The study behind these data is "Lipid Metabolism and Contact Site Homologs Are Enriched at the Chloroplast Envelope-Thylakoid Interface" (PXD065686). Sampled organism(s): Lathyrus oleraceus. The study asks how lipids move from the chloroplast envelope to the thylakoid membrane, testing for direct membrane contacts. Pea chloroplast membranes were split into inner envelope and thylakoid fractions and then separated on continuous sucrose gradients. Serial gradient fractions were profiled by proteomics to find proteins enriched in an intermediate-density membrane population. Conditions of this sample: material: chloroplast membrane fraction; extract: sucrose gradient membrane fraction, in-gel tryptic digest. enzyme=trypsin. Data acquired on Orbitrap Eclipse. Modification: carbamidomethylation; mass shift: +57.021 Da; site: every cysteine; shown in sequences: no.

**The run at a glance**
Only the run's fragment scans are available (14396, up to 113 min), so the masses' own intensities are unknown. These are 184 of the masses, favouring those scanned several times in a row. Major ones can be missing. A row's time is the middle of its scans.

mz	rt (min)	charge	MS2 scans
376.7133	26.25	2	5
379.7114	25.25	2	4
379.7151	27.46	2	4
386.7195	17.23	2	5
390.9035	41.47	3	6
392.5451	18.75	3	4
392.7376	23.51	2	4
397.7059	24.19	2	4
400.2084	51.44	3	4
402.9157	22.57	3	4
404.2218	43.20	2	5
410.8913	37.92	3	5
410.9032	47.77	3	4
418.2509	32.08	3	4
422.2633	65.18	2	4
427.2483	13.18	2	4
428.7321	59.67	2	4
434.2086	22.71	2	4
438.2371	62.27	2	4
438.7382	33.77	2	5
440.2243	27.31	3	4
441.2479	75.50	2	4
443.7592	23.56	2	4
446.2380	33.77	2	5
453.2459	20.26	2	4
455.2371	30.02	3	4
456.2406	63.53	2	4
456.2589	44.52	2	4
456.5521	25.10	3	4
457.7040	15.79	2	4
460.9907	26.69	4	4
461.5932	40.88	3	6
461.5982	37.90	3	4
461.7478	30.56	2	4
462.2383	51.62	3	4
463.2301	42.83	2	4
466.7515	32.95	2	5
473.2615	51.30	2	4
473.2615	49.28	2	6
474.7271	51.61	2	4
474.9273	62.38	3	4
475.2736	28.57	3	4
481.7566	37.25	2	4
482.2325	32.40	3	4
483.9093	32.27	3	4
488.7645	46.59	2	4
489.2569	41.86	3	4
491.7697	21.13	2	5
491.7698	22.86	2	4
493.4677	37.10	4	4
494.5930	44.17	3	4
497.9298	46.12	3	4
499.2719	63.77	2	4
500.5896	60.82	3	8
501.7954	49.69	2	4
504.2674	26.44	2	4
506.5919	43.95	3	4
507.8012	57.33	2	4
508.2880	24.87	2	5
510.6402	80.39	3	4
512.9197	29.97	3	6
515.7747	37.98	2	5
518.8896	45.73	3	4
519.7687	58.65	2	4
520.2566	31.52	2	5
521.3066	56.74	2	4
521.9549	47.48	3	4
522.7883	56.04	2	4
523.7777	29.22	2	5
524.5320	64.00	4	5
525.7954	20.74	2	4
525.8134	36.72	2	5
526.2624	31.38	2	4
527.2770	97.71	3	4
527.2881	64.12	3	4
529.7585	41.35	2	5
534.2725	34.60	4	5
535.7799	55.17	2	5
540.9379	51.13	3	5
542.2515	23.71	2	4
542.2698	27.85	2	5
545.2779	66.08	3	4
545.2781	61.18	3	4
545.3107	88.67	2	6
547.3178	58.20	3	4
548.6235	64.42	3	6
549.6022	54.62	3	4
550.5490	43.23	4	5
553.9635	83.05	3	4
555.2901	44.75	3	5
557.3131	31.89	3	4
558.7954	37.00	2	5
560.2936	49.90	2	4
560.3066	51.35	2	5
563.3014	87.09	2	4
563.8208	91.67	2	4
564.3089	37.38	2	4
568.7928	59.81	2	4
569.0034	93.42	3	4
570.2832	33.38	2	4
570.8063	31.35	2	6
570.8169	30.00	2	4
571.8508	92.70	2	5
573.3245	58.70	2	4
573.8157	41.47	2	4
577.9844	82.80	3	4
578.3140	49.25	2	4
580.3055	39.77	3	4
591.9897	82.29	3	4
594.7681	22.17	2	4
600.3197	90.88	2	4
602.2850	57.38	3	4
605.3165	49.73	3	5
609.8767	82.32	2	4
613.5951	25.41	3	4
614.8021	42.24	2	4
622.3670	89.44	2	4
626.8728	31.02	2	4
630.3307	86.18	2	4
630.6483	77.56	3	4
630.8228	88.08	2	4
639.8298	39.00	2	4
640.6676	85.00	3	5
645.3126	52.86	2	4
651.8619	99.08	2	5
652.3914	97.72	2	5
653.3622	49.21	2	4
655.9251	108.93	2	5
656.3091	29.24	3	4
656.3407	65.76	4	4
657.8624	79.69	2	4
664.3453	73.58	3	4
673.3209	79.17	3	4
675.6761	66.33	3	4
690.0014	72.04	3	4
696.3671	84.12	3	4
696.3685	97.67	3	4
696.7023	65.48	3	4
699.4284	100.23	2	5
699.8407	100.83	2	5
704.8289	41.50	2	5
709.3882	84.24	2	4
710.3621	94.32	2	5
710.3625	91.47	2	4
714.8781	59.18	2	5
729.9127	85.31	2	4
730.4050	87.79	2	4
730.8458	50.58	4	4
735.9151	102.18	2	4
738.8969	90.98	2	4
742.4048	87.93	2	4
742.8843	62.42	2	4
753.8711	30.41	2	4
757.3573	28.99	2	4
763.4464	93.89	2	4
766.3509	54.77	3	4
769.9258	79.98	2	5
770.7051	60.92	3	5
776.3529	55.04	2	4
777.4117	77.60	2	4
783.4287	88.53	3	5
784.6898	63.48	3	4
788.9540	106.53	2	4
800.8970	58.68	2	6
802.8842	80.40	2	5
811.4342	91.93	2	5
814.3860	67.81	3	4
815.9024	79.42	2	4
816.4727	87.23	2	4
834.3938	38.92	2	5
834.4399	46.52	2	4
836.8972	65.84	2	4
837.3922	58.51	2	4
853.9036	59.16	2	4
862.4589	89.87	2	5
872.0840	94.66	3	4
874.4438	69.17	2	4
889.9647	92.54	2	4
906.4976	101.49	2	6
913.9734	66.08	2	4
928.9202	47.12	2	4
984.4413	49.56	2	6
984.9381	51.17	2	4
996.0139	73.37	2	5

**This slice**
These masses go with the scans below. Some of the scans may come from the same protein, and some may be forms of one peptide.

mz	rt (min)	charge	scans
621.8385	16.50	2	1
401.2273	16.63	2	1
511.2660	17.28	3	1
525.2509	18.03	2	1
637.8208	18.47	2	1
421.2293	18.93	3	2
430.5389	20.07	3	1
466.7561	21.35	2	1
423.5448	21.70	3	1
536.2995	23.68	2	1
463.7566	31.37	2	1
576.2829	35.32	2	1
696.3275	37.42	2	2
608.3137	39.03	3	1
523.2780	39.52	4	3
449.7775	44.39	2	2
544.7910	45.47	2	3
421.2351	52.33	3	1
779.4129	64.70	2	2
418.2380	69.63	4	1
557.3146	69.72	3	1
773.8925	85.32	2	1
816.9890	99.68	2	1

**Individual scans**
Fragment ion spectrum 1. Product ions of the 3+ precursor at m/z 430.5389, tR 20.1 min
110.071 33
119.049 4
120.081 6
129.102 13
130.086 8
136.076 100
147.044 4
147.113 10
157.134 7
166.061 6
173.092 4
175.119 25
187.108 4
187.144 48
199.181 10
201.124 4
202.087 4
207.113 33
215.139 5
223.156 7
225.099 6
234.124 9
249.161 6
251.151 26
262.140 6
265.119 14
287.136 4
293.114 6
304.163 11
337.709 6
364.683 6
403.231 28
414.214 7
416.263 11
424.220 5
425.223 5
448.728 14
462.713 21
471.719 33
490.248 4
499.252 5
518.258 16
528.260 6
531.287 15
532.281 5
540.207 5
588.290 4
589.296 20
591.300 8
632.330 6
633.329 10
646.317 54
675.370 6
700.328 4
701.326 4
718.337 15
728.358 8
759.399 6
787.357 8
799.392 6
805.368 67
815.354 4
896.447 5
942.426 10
Assignments:
imm H	110.071
y1-H2O	129.102
y1-NH3	130.086
imm Y	136.076
y1	147.113
y2	262.140
a2	265.119
b2	293.114
y6++	364.683
y8++	448.728
y4	490.248
y9++	499.252
y5	591.300
y6	728.358
y7	799.392
y8	896.447
Possible identities: {"YETPAHTDIDK": "99%"}
Protein: C-terminal processing peptidase (KIW84_063777, A0A9D4WAY5)
Likely co-fragmented peptide: AYLHSEADVER (3+), giving y1 175.119, y2 304.163, y3 403.231, y4 518.258, y5 589.296, b6 701.326, y6 718.337, y7 805.368, y8 942.426

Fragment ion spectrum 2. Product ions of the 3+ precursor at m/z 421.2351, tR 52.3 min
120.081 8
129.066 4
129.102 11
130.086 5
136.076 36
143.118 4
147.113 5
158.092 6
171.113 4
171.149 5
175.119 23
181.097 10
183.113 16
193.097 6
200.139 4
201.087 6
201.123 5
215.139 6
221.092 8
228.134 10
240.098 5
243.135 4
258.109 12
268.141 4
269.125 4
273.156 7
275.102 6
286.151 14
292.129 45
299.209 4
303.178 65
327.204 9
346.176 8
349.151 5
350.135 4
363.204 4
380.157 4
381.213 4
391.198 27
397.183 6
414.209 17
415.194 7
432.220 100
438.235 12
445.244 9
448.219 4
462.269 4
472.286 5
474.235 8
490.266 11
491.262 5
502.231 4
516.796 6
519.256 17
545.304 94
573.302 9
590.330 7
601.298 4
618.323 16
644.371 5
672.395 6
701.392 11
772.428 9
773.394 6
Assignments:
internal AG	129.066
imm Y	136.076
internal VA-CO	143.118
y1-NH3	158.092
internal VA	171.113
y1	175.119
internal QV-CO	200.139
internal IE-CO	215.139
internal QV	228.134
internal EQ-H2O	240.098
internal IE	243.135
internal EQ	258.109
y4++	273.156
b2-NH3	275.102
y2-NH3	286.151
b2	292.129
y2	303.178
internal QVV	327.204
a3	363.204
b3	391.198
y3-H2O	414.209
y3-NH3	415.194
y3	432.220
a4	462.269
b4	490.266
y4	545.304
a6	590.330
b6-NH3	601.298
b6	618.323
y5	644.371
y6	701.392
y7	772.428
Possible identities: {"YQVVAGVIEQR": "99%"}
Protein: Protein RETICULATA-RELATED 4 (KIW84_073881, A0A9D4VSL0)

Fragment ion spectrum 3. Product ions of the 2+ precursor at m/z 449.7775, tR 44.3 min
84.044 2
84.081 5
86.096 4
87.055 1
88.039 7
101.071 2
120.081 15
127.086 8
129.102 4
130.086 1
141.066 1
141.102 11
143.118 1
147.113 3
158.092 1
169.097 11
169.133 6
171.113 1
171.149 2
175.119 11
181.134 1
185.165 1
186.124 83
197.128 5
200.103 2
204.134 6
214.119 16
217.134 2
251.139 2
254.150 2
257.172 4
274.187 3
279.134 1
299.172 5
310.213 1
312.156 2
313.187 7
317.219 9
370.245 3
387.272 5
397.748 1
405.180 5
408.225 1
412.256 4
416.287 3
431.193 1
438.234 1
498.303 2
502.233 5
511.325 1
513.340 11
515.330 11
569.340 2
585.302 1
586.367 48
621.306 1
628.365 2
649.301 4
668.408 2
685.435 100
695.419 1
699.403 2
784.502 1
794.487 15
Assignments:
imm Q-NH3	84.044
imm L/I	86.096
a1	87.055
imm Q	101.071
internal VA-CO	143.118
y1-NH3	158.092
internal VA	171.113
y1	175.119
a2	186.124
internal AQ	200.103
b2	214.119
y2	274.187
internal VAQ	299.172
b3	313.187
y3-NH3	370.245
y3	387.272
internal VAQL	412.256
y4-NH3	498.303
y4	515.330
y5-NH3	569.340
y5	586.367
y6-NH3	668.408
y6	685.435
y7	784.502
Possible identities: {"NVVAQLVR": "99%"}
Protein: (S)-2-hydroxy-acid oxidase (KIW84_010118, A0A9D5B9C1)
Likely co-fragmented peptide: KM[+15.9949]EPFADPVIGK (3+), giving y1 147.113, y2 204.134, y3 317.219, b3 405.180, y4 416.287, b4 502.233, y5 513.340, y6 628.365, b5 649.301, y7 699.403

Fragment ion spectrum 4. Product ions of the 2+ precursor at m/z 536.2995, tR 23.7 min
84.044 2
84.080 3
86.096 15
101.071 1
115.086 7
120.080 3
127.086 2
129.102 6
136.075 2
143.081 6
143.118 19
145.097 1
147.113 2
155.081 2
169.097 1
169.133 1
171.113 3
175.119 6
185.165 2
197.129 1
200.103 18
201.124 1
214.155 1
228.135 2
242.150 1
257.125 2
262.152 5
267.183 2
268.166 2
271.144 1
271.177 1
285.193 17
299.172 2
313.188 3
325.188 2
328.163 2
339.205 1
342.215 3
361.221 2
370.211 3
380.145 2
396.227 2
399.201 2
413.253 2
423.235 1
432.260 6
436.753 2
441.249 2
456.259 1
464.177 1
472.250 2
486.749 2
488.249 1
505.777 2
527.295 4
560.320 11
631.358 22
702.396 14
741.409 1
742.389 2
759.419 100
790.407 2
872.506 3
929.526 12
Assignments:
imm Q-NH3	84.044
imm L/I	86.096
imm Q	101.071
a2	115.086
b2	143.081
internal GI-CO	143.118
internal GI	171.113
y1	175.119
b3	200.103
internal GIG	228.135
internal AGI	242.150
y2	262.152
internal AAQ	271.144
a4	285.193
internal QAV	299.172
b4	313.188
internal GAAQ	328.163
a5	342.215
y3	361.221
b5	370.211
a6	413.253
b6-H2O	423.235
y4	432.260
y9++	436.753
b6	441.249
y10-H2O++	456.259
parent-H2O++	527.295
y5	560.320
y6	631.358
y7	702.396
y8-H2O	741.409
y8-NH3	742.389
y8	759.419
y9	872.506
y10	929.526
Possible identities: {"AAGIGAAQAVSR": "99%"}
Protein: Outer envelope pore protein 16-2, chloroplastic (KIW84_014402, A0A9D5GZ63)

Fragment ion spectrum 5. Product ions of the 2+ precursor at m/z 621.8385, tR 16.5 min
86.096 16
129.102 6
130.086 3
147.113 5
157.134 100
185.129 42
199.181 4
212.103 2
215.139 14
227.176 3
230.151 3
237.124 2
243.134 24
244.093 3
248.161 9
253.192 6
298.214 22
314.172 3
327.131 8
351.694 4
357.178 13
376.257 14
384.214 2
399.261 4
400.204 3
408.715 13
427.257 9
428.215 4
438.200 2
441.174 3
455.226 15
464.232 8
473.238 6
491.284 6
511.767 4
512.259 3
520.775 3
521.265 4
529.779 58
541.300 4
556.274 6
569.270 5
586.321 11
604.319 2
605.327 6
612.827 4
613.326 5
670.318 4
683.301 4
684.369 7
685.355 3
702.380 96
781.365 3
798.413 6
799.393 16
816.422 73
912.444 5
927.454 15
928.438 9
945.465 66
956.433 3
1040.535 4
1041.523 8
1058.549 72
Assignments:
imm L/I	86.096
y1-H2O	129.102
y1-NH3	130.086
y1	147.113
a2	157.134
b2	185.129
internal IL-CO	199.181
internal NP	212.103
internal LE-CO	215.139
internal IL	227.176
y2-H2O	230.151
internal LE	243.134
internal EN	244.093
y2	248.161
b3	298.214
internal PND	327.131
y6++	351.694
internal LEN	357.178
y3	376.257
a4	399.261
y7-NH3++	400.204
y7++	408.715
b4	427.257
internal NPND	441.174
internal PNDK	455.226
y8-H2O++	464.232
y8++	473.238
y4	491.284
y9-H2O++	520.775
y9-NH3++	521.265
y9++	529.779
b5	541.300
internal PNDKT	556.274
y10++	586.321
y5	605.327
parent-NH3++	613.326
y6-H2O	684.369
y6-NH3	685.355
y6	702.380
y7-H2O	798.413
y7-NH3	799.393
y7	816.422
y8-H2O	927.454
y8-NH3	928.438
y8	945.465
y9-H2O	1040.535
y9-NH3	1041.523
y9	1058.549
Possible identities: {"AILENPNDKTK": "99%"}
Protein: cytochrome-b5 reductase (KIW84_032865, A0A9D4XYP2)

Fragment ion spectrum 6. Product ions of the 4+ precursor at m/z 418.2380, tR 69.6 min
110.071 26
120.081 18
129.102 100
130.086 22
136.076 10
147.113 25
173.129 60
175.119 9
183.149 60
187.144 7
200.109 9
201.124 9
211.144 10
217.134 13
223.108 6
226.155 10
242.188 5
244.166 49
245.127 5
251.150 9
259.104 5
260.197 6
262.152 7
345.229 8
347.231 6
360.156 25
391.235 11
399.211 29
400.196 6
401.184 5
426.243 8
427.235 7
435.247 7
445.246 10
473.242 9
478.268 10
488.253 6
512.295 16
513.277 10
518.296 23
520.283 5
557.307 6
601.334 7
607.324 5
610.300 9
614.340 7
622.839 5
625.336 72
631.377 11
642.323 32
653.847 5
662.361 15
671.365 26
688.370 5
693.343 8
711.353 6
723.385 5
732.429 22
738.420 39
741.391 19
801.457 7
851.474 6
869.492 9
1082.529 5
Assignments:
imm H	110.071
imm F	120.081
y1-H2O	129.102
y1-NH3	130.086
y1	147.113
a2	173.129
b2	201.124
y2-H2O	242.188
internal GNS	259.104
y2	260.197
y3	347.231
internal PFD	360.156
y8-H2O++	426.243
y8++	435.247
internal PFDL	473.242
internal KPFD	488.253
y5	518.296
b9++	520.283
internal PFDLH	610.300
y11++	622.839
y6	631.377
b12-NH3++	653.847
b12++	662.361
y12++	671.365
b6	688.370
internal PFDLHT	711.353
y7	732.429
b7	801.457
y8-H2O	851.474
y8	869.492
Possible identities: {"SLKPFDLHTIGNSIK": "99%"}
Protein: pyruvate dehydrogenase (acetyl-transferring) (KIW84_072048, A0A9D4VME0)

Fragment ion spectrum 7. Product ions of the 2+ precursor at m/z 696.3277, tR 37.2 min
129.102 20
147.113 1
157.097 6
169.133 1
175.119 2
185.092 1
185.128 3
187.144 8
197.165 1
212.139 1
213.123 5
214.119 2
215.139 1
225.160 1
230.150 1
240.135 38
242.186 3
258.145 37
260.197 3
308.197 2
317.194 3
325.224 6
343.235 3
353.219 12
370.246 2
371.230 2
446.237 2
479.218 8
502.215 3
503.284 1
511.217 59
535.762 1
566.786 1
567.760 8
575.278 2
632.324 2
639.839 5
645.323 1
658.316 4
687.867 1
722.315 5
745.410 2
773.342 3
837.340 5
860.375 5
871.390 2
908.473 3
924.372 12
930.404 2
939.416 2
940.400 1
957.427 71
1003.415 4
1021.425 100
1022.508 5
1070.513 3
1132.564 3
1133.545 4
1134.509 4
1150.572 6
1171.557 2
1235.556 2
Assignments:
a2	129.102
b2	157.097
y1	175.119
internal PS	185.092
internal TL-CO	187.144
internal TL	215.139
a3	230.150
b3-H2O	240.135
b3	258.145
y3	317.194
a4	343.235
b4-H2O	353.219
b4	371.230
y4	446.237
y9-CH4SO++	479.218
y9-H2O++	502.215
y9++	511.217
y10-CH4SO++	535.762
y10++	567.760
y5	575.278
y6-CH4SO	658.316
y6	722.315
y7-CH4SO	773.342
y7	837.340
y8-CH4SO	860.375
y8	924.372
y9-CH4SO	957.427
y9-H2O	1003.415
y9	1021.425
y10-CH4SO	1070.513
y10	1134.509
y11-CH4SO	1171.557
y11	1235.556
Possible identities: {"GVTLPSDM[+15.9949]EEAAR": "99%"}
Protein: Retention in endoplasmic reticulum protein 1 (KIW84_057145, A0A9D5ANF8)

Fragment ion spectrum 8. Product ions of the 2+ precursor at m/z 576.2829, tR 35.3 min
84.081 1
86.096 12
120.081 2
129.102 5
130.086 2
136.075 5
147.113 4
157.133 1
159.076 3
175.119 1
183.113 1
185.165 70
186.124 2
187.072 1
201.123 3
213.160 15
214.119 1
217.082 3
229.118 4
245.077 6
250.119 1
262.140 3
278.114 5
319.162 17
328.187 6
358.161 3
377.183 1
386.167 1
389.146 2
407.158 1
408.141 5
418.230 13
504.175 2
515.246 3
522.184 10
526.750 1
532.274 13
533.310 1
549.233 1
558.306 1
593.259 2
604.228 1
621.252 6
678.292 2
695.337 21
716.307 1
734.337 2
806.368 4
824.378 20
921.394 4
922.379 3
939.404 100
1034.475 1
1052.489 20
Assignments:
imm K-NH3	84.081
imm L/I	86.096
y1-H2O	129.102
y1-NH3	130.086
imm Y	136.075
y1	147.113
a2	185.165
internal NV-CO	186.124
internal LD-CO	201.123
b2	213.160
internal NV	214.119
internal DE-CO	217.082
internal LD	229.118
internal DE	245.077
internal YN-CO	250.119
y2	262.140
internal YN	278.114
y3	319.162
b3	328.187
internal LDE	358.161
internal YNV	377.183
internal NVGD	386.167
internal EYN-H2O	389.146
internal EYN	407.158
internal DEY	408.141
y4	418.230
y5-NH3	515.246
internal DEYN	522.184
y9++	526.750
y5	532.274
y6	695.337
b6	734.337
y7-H2O	806.368
y7	824.378
y8-H2O	921.394
y8-NH3	922.379
y8	939.404
y9-H2O	1034.475
y9	1052.489
Possible identities: {"VLDEYNVGDK": "99%"}
Protein: Protease Do-like 8 (KIW84_011892, A0A9D5BG97)

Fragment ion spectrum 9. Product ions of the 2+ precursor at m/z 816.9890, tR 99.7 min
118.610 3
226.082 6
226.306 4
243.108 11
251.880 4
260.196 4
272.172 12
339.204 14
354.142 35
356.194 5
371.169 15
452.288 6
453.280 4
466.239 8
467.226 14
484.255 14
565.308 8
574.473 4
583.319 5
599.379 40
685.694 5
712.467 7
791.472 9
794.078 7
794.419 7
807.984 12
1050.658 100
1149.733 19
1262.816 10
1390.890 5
Assignments:
b2-NH3	226.082
b2	243.108
y2	260.196
internal PLQ	339.204
b3-NH3	354.142
internal NQL	356.194
b3	371.169
internal PLQI	452.288
b4-H2O	466.239
b4-NH3	467.226
b4	484.255
b5-H2O	565.308
b5	583.319
y5	599.379
y6	712.467
parent-H2O++	807.984
y9	1050.658
y10	1149.733
y11	1262.816
y12	1390.890
Possible identities: {"QNQLVPLQIPLELK": "99%"}
Protein: DUF6821 domain-containing protein (KIW84_012363, A0A9D5BHD1)

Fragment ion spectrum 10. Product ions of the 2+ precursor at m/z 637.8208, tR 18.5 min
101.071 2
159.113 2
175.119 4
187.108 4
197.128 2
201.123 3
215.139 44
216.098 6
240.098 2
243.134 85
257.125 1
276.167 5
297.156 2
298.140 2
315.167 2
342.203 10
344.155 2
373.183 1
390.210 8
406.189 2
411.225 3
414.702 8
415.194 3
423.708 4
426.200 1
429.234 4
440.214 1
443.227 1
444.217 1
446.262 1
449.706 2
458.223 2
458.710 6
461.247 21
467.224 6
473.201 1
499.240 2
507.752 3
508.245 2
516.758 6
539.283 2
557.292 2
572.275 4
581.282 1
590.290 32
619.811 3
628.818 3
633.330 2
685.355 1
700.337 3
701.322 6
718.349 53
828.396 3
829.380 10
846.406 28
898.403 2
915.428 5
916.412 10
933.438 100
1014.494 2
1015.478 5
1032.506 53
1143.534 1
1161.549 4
Assignments:
imm Q	101.071
internal VS-CO	159.113
y1	175.119
internal VS	187.108
a2	215.139
internal SQ	216.098
b2	243.134
internal QQ	257.125
y2	276.167
internal VSQ-H2O	297.156
internal VSQ	315.167
b3	342.203
internal SQQ	344.155
y3-NH3	373.183
y3	390.210
b4-H2O	411.225
y7-H2O++	414.702
y7-NH3++	415.194
y7++	423.708
b4	429.234
internal VSQQ	443.227
y4-NH3	444.217
y8-H2O++	458.223
y8-NH3++	458.710
y4	461.247
y8++	467.224
internal SQQE	473.201
y9-H2O++	507.752
y9-NH3++	508.245
y9++	516.758
b5-H2O	539.283
b5	557.292
y5-H2O	572.275
y10++	581.282
y5	590.290
parent-H2O++	628.818
b6	685.355
y6-H2O	700.337
y6-NH3	701.322
y6	718.349
y7-H2O	828.396
y7-NH3	829.380
y7	846.406
y8-H2O	915.428
y8-NH3	916.412
y8	933.438
y9-H2O	1014.494
y9-NH3	1015.478
y9	1032.506
y10-H2O	1143.534
y10	1161.549
Possible identities: {"LEVSQQEANTR": "99%"}
Protein: peptidylprolyl isomerase (KIW84_070097, A0A9D4ZTX9)

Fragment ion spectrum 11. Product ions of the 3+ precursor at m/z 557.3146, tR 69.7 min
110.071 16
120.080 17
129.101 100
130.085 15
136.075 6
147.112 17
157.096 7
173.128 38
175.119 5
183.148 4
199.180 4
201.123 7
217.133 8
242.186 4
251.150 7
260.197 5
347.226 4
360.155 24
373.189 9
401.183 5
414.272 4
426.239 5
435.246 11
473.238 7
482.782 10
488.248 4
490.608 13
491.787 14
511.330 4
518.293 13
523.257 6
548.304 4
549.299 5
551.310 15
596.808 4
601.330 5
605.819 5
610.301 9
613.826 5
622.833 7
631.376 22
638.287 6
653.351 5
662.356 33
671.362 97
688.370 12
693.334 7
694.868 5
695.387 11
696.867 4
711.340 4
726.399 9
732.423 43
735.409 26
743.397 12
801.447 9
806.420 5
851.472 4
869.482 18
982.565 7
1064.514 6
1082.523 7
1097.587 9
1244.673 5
Same neutral mass as scan 6, at another charge and at about the same time. Shared peaks include that scan's y3, y5, y6, y7, y8, y8++, y11++ and y12++.
Assignments:
imm H	110.071
imm F	120.080
y1-H2O	129.101
y1-NH3	130.085
y1	147.112
a2	173.128
b2	201.123
y2-H2O	242.186
internal LH	251.150
y2	260.197
y3	347.226
internal PFD	360.155
y8-H2O++	426.239
y8++	435.246
internal PFDL	473.238
y9-H2O++	482.782
internal KPFD	488.248
y13+++	490.608
y9++	491.787
y5	518.293
y10++	549.299
parent-H2O+++	551.310
internal PFDLH	610.301
y11-H2O++	613.826
y11++	622.833
y6	631.376
b12-H2O++	653.351
b12++	662.356
y12++	671.362
b6	688.370
b13-H2O++	696.867
internal PFDLHT	711.340
y13-H2O++	726.399
y7	732.423
y13++	735.409
b7	801.447
y8-H2O	851.472
y8	869.482
y9	982.565
y10	1097.587
y11	1244.673
Possible identities: {"SLKPFDLHTIGNSIK": "99%"}
Protein: pyruvate dehydrogenase (acetyl-transferring) (KIW84_072048, A0A9D4VME0)

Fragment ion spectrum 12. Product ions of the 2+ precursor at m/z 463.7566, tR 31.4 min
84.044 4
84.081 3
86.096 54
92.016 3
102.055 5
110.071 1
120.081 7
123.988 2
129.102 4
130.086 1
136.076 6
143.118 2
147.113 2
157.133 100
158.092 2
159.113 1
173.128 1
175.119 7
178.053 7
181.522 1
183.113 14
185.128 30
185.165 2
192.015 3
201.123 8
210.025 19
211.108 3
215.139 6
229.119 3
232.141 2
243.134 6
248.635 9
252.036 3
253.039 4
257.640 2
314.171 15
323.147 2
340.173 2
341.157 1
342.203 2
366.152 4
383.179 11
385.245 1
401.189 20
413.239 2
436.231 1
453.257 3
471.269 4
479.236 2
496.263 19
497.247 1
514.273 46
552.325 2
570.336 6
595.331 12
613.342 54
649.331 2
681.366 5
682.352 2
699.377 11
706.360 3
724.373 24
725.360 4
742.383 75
Assignments: none made
Possible identities: not identified

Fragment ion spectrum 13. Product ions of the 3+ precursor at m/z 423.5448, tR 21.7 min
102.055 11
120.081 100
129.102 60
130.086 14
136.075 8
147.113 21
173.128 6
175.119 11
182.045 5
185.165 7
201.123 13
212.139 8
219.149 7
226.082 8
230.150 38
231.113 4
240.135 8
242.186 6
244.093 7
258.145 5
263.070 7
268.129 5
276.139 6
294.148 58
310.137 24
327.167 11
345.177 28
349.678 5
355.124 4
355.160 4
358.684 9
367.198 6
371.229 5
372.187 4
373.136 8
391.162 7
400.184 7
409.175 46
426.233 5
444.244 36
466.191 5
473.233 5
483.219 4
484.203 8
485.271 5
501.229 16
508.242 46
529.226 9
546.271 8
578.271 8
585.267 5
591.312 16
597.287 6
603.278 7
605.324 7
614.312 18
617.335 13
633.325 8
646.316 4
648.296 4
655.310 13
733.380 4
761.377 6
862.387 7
Assignments:
imm E	102.055
imm F	120.081
y1-H2O	129.102
y1-NH3	130.086
y1	147.113
internal EN-H2O	226.082
y2-CH4SO	230.150
internal KE-H2O	240.135
b2	242.186
internal EN	244.093
internal KE	258.145
internal DM[+15.9949]	263.070
y2-H2O	276.139
y2	294.148
y3-CH4SO	345.177
internal ENE-H2O	355.124
b3	371.229
b6-H2O++	372.187
internal ENE	373.136
y3-H2O	391.162
y3	409.175
y4-CH4SO	444.244
b4	485.271
internal KENE	501.229
y4	508.242
y9-CH4SO++	546.271
y9++	578.271
y5-CH4SO	591.312
b5-NH3	597.287
b5	614.312
y5	655.310
b6	761.377
Possible identities: {"IKENEFVDM[+15.9949]K": "99%"}
Protein: DUF6821 domain-containing protein (KIW84_012363, A0A9D5BHD1)

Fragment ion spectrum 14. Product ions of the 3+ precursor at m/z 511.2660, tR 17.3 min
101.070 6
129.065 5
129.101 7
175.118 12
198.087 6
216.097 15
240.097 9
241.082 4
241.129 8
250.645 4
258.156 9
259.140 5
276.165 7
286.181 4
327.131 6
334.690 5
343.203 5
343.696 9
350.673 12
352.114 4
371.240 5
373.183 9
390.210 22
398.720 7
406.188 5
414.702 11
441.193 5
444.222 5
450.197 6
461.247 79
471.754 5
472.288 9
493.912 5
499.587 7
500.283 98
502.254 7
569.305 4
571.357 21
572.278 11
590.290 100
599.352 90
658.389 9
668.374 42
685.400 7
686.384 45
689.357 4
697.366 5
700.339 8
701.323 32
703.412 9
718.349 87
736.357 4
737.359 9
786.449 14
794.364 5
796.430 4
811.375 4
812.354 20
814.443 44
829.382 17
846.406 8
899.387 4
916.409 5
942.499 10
Compared with scan 10, the neutral mass is about 257.15 Da heavier. Recurring here: that scan's y1, y2, y3, y4, y5, y6 and y7. Shifted by that mass: scan 10's b2 to 500.283 (b4 here), b3 to 599.352 (b5 here), b4 to 686.384 (b6 here), b5 to 814.443 (b7 here), b6 to 942.499 (b8 here).
Assignments:
imm Q	101.070
y1	175.118
internal SQ-H2O	198.087
internal SQ	216.097
b2-NH3	241.129
b4++	250.645
b2	258.156
y2-NH3	259.140
y2	276.165
b6-H2O++	334.690
b6++	343.696
y6-H2O++	350.673
b3	371.240
y3-NH3	373.183
y3	390.210
b7-H2O++	398.720
y7-H2O++	414.702
y4-NH3	444.222
y4	461.247
b8++	471.754
a4	472.288
b4	500.283
a5	571.357
y5-H2O	572.278
y5	590.290
b5	599.352
a6	658.389
b6-H2O	668.374
b6	686.384
y6-H2O	700.339
y6-NH3	701.323
y6	718.349
a7	786.449
b7-H2O	796.430
b7	814.443
y7-NH3	829.382
y7	846.406
y8-NH3	916.409
b8	942.499
Possible identities: {"TRLEVSQQEANTR": "99%"}
Protein: peptidylprolyl isomerase (KIW84_070097, A0A9D4ZTX9)

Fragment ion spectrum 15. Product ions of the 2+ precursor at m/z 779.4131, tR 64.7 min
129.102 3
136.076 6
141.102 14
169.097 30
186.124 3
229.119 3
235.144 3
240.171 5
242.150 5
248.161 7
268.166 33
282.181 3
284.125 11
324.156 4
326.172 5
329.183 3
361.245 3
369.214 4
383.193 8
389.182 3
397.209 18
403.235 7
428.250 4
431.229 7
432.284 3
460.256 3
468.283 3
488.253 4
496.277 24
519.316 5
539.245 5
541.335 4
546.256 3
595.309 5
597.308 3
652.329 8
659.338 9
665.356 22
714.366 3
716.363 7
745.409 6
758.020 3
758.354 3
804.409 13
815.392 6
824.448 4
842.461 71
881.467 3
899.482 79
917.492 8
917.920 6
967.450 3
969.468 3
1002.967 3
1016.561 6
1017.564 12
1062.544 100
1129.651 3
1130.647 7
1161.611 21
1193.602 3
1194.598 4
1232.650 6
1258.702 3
Assignments:
y1-H2O	129.102
imm Y	136.076
internal PA-CO	141.102
internal PA	169.097
b2	229.119
y2	248.161
internal PAV	268.166
internal DPA	284.125
internal PPE	324.156
b3	326.172
y3	361.245
a4	369.214
internal DPAV	383.193
b4	397.209
internal PAVY	431.229
y4	432.284
a5	468.283
internal PAVYG	488.253
b5	496.277
y5	519.316
internal PPESAI	595.309
b6	659.338
y13++	665.356
b7	716.363
y7	745.409
y8-H2O	824.448
y8	842.461
y9-H2O	881.467
y9	899.482
y10	1062.544
y11	1161.611
y12	1232.650
Possible identities: {"LDPAVYGPPESAITK": "99%"}
Protein: Lipoxygenase (KIW84_071989, A0A9D4VJQ2)

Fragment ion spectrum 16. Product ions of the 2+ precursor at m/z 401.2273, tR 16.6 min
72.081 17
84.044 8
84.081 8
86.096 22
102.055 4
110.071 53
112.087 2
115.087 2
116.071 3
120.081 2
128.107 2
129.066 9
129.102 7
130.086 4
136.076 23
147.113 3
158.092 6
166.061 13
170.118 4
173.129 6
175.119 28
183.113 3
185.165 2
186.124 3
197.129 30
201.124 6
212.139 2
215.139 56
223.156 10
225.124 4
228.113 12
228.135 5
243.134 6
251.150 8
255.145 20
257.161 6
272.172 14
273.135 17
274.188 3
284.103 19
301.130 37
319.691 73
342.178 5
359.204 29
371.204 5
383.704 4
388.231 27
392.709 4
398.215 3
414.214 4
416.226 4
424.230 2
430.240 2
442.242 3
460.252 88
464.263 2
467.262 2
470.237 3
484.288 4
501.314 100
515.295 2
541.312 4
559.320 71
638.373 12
Assignments:
imm V	72.081
imm E-H2O	84.044
imm L/I	86.096
a1	102.055
imm R-NH3	112.087
y1-NH3	158.092
internal VT-CO	173.129
y1	175.119
internal VT-H2O	183.113
internal VT	201.124
a2	215.139
b2-H2O	225.124
b2	243.134
y2-NH3	255.145
y2	272.172
y3-NH3	342.178
y3	359.204
parent-NH3++	392.709
y4-H2O	442.242
y4	460.252
y5-H2O	541.312
y5	559.320
Possible identities: {"EIVTSPR": "99%"}
Protein: DUF6821 domain-containing protein (KIW84_012363, A0A9D5BHD1)

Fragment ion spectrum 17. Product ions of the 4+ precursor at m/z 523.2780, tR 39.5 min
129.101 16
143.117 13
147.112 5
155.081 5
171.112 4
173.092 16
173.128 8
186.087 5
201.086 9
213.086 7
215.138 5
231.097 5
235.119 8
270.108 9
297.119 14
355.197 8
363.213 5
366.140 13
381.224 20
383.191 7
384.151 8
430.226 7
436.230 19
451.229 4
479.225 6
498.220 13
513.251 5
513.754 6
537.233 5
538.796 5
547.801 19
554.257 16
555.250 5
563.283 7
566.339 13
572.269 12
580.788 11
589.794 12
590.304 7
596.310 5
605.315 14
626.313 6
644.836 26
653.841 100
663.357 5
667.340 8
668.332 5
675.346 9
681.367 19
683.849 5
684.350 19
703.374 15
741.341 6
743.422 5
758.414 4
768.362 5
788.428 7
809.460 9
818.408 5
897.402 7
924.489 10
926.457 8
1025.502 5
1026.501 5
Assignments: none made
Possible identities: none found

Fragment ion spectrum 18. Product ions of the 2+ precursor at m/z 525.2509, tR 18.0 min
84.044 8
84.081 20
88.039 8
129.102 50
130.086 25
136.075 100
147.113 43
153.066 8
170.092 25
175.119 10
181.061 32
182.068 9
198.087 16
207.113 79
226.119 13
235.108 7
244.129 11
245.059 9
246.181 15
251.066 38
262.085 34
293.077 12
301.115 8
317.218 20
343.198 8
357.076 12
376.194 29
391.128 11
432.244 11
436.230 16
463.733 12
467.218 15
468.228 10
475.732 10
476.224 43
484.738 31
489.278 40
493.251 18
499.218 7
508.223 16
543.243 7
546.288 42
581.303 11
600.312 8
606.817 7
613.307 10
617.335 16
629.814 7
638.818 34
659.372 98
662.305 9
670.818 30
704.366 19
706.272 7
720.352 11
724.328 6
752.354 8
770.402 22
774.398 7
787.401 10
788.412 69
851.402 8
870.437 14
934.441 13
Assignments:
imm E-H2O	84.044
imm K-NH3	84.081
imm D	88.039
y1-H2O	129.102
y1-NH3	130.086
y1	147.113
b2-CH4SO	198.087
b2-NH3	245.059
y2	246.181
b2	262.085
internal NDA	301.115
y3	317.218
b3	391.128
y4	432.244
y8-CH4SO++	436.230
y8++	468.228
parent-CH4SO++	493.251
y5	546.288
y6	659.372
y7-H2O	770.402
y7	788.412
Possible identities: {"NM[+15.9949]ELNDAVK": "99%"}
Protein: Ribosome-binding factor psrp1 (KIW84_052247, A0A9D4WRL9)
Likely co-fragmented peptide: AYDKVM[+15.9949]M[+15.9949]SQLSNR (3+), giving y1 175.119, b2 235.108, y3 376.194, y4 489.278, y5 617.335, y6 704.366, b6 724.328, y7 851.402

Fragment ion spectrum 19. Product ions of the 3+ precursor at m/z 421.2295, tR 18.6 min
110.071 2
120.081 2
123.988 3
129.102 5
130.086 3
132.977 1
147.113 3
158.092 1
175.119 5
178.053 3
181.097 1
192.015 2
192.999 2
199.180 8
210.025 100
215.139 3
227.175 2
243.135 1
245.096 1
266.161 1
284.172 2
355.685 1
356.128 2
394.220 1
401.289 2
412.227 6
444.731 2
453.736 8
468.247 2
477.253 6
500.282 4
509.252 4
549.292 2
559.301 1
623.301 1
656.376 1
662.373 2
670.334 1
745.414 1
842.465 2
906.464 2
Assignments:
imm H	110.071
y1-H2O	129.102
y1-NH3	130.086
y1	147.113
a2	199.180
b2	227.175
y2-H2O	266.161
y2	284.172
y3-H2O	394.220
y3	412.227
y7++	453.736
y8-H2O++	509.252
y4	549.292
internal PM[+15.9949]LHQ	623.301
y5	662.373
y6-CH4SO	745.414
y7-CH4SO	842.465
y7	906.464
Possible identities: {"LLEPM[+15.9949]LHQHK": "99%"}
Protein: Protein RETICULATA-RELATED 4 (KIW84_073881, A0A9D4VSL0)

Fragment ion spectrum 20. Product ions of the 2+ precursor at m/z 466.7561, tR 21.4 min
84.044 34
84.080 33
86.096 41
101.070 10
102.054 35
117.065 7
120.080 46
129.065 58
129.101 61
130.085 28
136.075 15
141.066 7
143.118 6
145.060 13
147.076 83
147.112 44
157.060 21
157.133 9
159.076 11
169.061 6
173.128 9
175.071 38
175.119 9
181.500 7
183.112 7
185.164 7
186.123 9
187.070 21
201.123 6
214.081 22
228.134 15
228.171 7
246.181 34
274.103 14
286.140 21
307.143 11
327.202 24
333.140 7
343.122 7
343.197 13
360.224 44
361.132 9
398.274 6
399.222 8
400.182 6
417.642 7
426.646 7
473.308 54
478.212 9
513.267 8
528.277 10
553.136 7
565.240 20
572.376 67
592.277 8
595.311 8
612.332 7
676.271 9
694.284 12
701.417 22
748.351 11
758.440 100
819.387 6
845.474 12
Assignments:
imm E-H2O	84.044
imm K-NH3	84.080
imm L/I	86.096
imm E	102.054
internal SG-CO	117.065
y1-H2O	129.101
y1-NH3	130.085
internal SG	145.060
a2	147.076
y1	147.112
b2-H2O	157.060
internal GE-CO	159.076
internal GE-H2O	169.061
b2	175.071
internal GE	187.070
b3-H2O	214.081
internal IN	228.134
y2-H2O	228.171
y2	246.181
internal SGE	274.103
internal GEV	286.140
internal VIN	327.202
a4	333.140
b4-H2O	343.122
y3-NH3	343.197
y3	360.224
b4	361.132
internal GEVI	399.222
y4	473.308
y5	572.376
y6	701.417
y7	758.440
y8	845.474
Possible identities: {"SSGEVINVK": "99%"}
Protein: Lipoxygenase (KIW84_071989, A0A9D4VJQ2)

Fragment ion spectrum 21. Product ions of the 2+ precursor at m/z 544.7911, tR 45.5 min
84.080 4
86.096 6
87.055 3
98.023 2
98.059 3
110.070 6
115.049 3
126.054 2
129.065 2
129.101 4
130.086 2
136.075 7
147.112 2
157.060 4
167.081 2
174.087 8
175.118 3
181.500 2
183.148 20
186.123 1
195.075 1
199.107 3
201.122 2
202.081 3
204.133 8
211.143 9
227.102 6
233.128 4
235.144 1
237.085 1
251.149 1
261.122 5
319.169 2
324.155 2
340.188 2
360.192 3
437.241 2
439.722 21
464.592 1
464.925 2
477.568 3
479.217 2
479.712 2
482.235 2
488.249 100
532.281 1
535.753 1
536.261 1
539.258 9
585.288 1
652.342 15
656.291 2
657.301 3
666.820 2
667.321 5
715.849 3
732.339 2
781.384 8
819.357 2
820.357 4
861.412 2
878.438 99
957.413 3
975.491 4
Assignments:
imm L/I	86.096
imm Y	136.075
y1	175.118
a2	183.148
internal PE-CO	199.107
b2	211.143
internal PE	227.102
y3	319.169
internal PPE	324.155
internal PEL	340.188
b4	437.241
y8++	439.722
y4	482.235
y9++	488.249
y5	539.258
y6	652.342
y7	781.384
y8-NH3	861.412
y8	878.438
y9	975.491
Possible identities: {"LPPELGYGSR": "99%"}
Protein: peptidylprolyl isomerase (KIW84_072207, A0A9D4VMD4)

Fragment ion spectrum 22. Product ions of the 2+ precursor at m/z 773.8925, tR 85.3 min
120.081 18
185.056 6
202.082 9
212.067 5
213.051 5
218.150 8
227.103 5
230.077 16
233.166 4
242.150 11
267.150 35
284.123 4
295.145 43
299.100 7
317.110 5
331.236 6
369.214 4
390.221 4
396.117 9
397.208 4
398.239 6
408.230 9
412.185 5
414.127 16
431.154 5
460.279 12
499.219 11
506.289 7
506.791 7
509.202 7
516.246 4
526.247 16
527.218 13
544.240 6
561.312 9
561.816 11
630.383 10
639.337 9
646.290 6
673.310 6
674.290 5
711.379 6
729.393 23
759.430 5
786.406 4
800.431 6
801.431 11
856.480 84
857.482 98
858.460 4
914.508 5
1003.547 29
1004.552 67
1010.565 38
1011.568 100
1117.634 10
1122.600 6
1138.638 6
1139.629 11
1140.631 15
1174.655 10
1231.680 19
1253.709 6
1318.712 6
Assignments:
imm F	120.081
a2	202.082
b2-H2O	212.067
b2-NH3	213.051
y2	218.150
b2	230.077
internal PEG	284.123
b3-H2O	299.100
b3	317.110
y3	331.236
internal PEGI	397.208
b5-NH3	414.127
b5	431.154
y4	460.279
a6	516.246
b6-NH3	527.218
b6	544.240
y6	630.383
internal PEGIEI	639.337
y7	759.430
y8	856.480
y9	1003.547
Possible identities: {"DNSGGLFPEGIEIAK": "99%"}
Protein: C-terminal processing peptidase (KIW84_063777, A0A9D4WAY5)

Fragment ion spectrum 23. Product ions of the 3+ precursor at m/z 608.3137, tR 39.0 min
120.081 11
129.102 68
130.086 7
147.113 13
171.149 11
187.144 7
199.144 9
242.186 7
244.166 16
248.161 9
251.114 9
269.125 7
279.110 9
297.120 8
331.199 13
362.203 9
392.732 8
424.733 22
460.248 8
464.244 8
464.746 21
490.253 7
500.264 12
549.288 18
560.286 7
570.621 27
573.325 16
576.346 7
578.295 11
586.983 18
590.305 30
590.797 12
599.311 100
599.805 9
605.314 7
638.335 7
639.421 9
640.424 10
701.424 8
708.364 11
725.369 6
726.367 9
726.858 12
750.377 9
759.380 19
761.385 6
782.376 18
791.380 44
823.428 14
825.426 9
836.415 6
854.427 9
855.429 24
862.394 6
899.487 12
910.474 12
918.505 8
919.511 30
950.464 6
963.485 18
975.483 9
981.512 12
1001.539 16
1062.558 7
Against scan 13, this peptide measures about 554.31 Da heavier. Shared peaks include scan 13's b2, b6 and y1. Moved by the same mass, divided by the ion's charge: scan 13's y3 to 963.485 (y8 here), y4 to 1062.558 (y9 here), y9++ to 855.429 (y14++ here).
Assignments:
imm F	120.081
y1-H2O	129.102
y1-NH3	130.086
y1	147.113
b2	242.186
y2	244.166
y3	331.199
y7-CH4SO++	392.732
y7++	424.733
y14+++	570.621
y5	573.325
parent-CH4SO+++	586.983
y10++	605.314
y6	701.424
y12++	726.858
y13-CH4SO++	759.380
b6	761.385
y13-H2O++	782.376
y13++	791.380
y14-CH4SO++	823.428
y14++	855.429
y8-CH4SO	899.487
y8	963.485
b8	975.483
y9	1062.558
Possible identities: {"IKENEFVDM[+15.9949]KIESPK": "99%"}
Protein: DUF6821 domain-containing protein (KIW84_012363, A0A9D5BHD1)

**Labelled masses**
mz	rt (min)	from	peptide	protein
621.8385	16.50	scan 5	AILENPNDKTK	cytochrome-b5 reductase (A0A9D4XYP2)
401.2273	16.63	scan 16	EIVTSPR	DUF6821 domain-containing protein (A0A9D5BHD1)
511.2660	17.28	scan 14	TRLEVSQQEANTR	peptidylprolyl isomerase (A0A9D4ZTX9)
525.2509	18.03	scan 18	NM[+15.9949]ELNDAVK	Ribosome-binding factor psrp1 (A0A9D4WRL9)
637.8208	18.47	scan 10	LEVSQQEANTR	peptidylprolyl isomerase (A0A9D4ZTX9)
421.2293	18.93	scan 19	LLEPM[+15.9949]LHQHK	Protein RETICULATA-RELATED 4 (A0A9D4VSL0)
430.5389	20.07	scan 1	YETPAHTDIDK	C-terminal processing peptidase (A0A9D4WAY5)
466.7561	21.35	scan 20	SSGEVINVK	Lipoxygenase (A0A9D4VJQ2)
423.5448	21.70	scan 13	IKENEFVDM[+15.9949]K	DUF6821 domain-containing protein (A0A9D5BHD1)
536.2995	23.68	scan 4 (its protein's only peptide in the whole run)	AAGIGAAQAVSR	Outer envelope pore protein 16-2, chloroplastic (A0A9D5GZ63) (rests on one peptide)
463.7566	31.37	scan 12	unknown	-
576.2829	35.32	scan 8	VLDEYNVGDK	Protease Do-like 8 (A0A9D5BG97)
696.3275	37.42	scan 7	GVTLPSDM[+15.9949]EEAAR	Retention in endoplasmic reticulum protein 1 (A0A9D5ANF8)
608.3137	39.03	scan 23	IKENEFVDM[+15.9949]KIESPK	DUF6821 domain-containing protein (A0A9D5BHD1)
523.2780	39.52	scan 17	unknown	-
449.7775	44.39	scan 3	NVVAQLVR	(S)-2-hydroxy-acid oxidase (A0A9D5B9C1)
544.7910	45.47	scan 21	LPPELGYGSR	peptidylprolyl isomerase (A0A9D4VMD4)
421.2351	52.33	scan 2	YQVVAGVIEQR	Protein RETICULATA-RELATED 4 (A0A9D4VSL0)
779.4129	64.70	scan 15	LDPAVYGPPESAITK	Lipoxygenase (A0A9D4VJQ2)
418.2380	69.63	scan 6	SLKPFDLHTIGNSIK	pyruvate dehydrogenase (acetyl-transferring) (A0A9D4VME0)
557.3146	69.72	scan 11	SLKPFDLHTIGNSIK	pyruvate dehydrogenase (acetyl-transferring) (A0A9D4VME0)
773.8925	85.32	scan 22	DNSGGLFPEGIEIAK	C-terminal processing peptidase (A0A9D4WAY5)
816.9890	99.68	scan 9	QNQLVPLQIPLELK	DUF6821 domain-containing protein (A0A9D5BHD1)

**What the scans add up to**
- Scans 1 and 22: 2 peptides of C-terminal processing peptidase (KIW84_063777, A0A9D4WAY5). These scans cover residues 343-357 and 449-459 of its 500 residues.
- Scans 2 and 19: 2 peptides of Protein RETICULATA-RELATED 4 (KIW84_073881, A0A9D4VSL0). These scans cover residues 330-350 of its 382 residues.
- Scans 9, 13, 16 and 23: 4 peptides of DUF6821 domain-containing protein (KIW84_012363, A0A9D5BHD1). These scans cover residues 28-41, 75-89 and 95-101 of its 215 residues.
- Scans 10 and 14: 2 peptides of peptidylprolyl isomerase (KIW84_070097, A0A9D4ZTX9). These scans cover residues 112-124 of its 256 residues.
- Scans 15 and 20: 2 peptides of Lipoxygenase (KIW84_071989, A0A9D4VJQ2). These scans cover residues 91-99 and 463-477 of its 933 residues.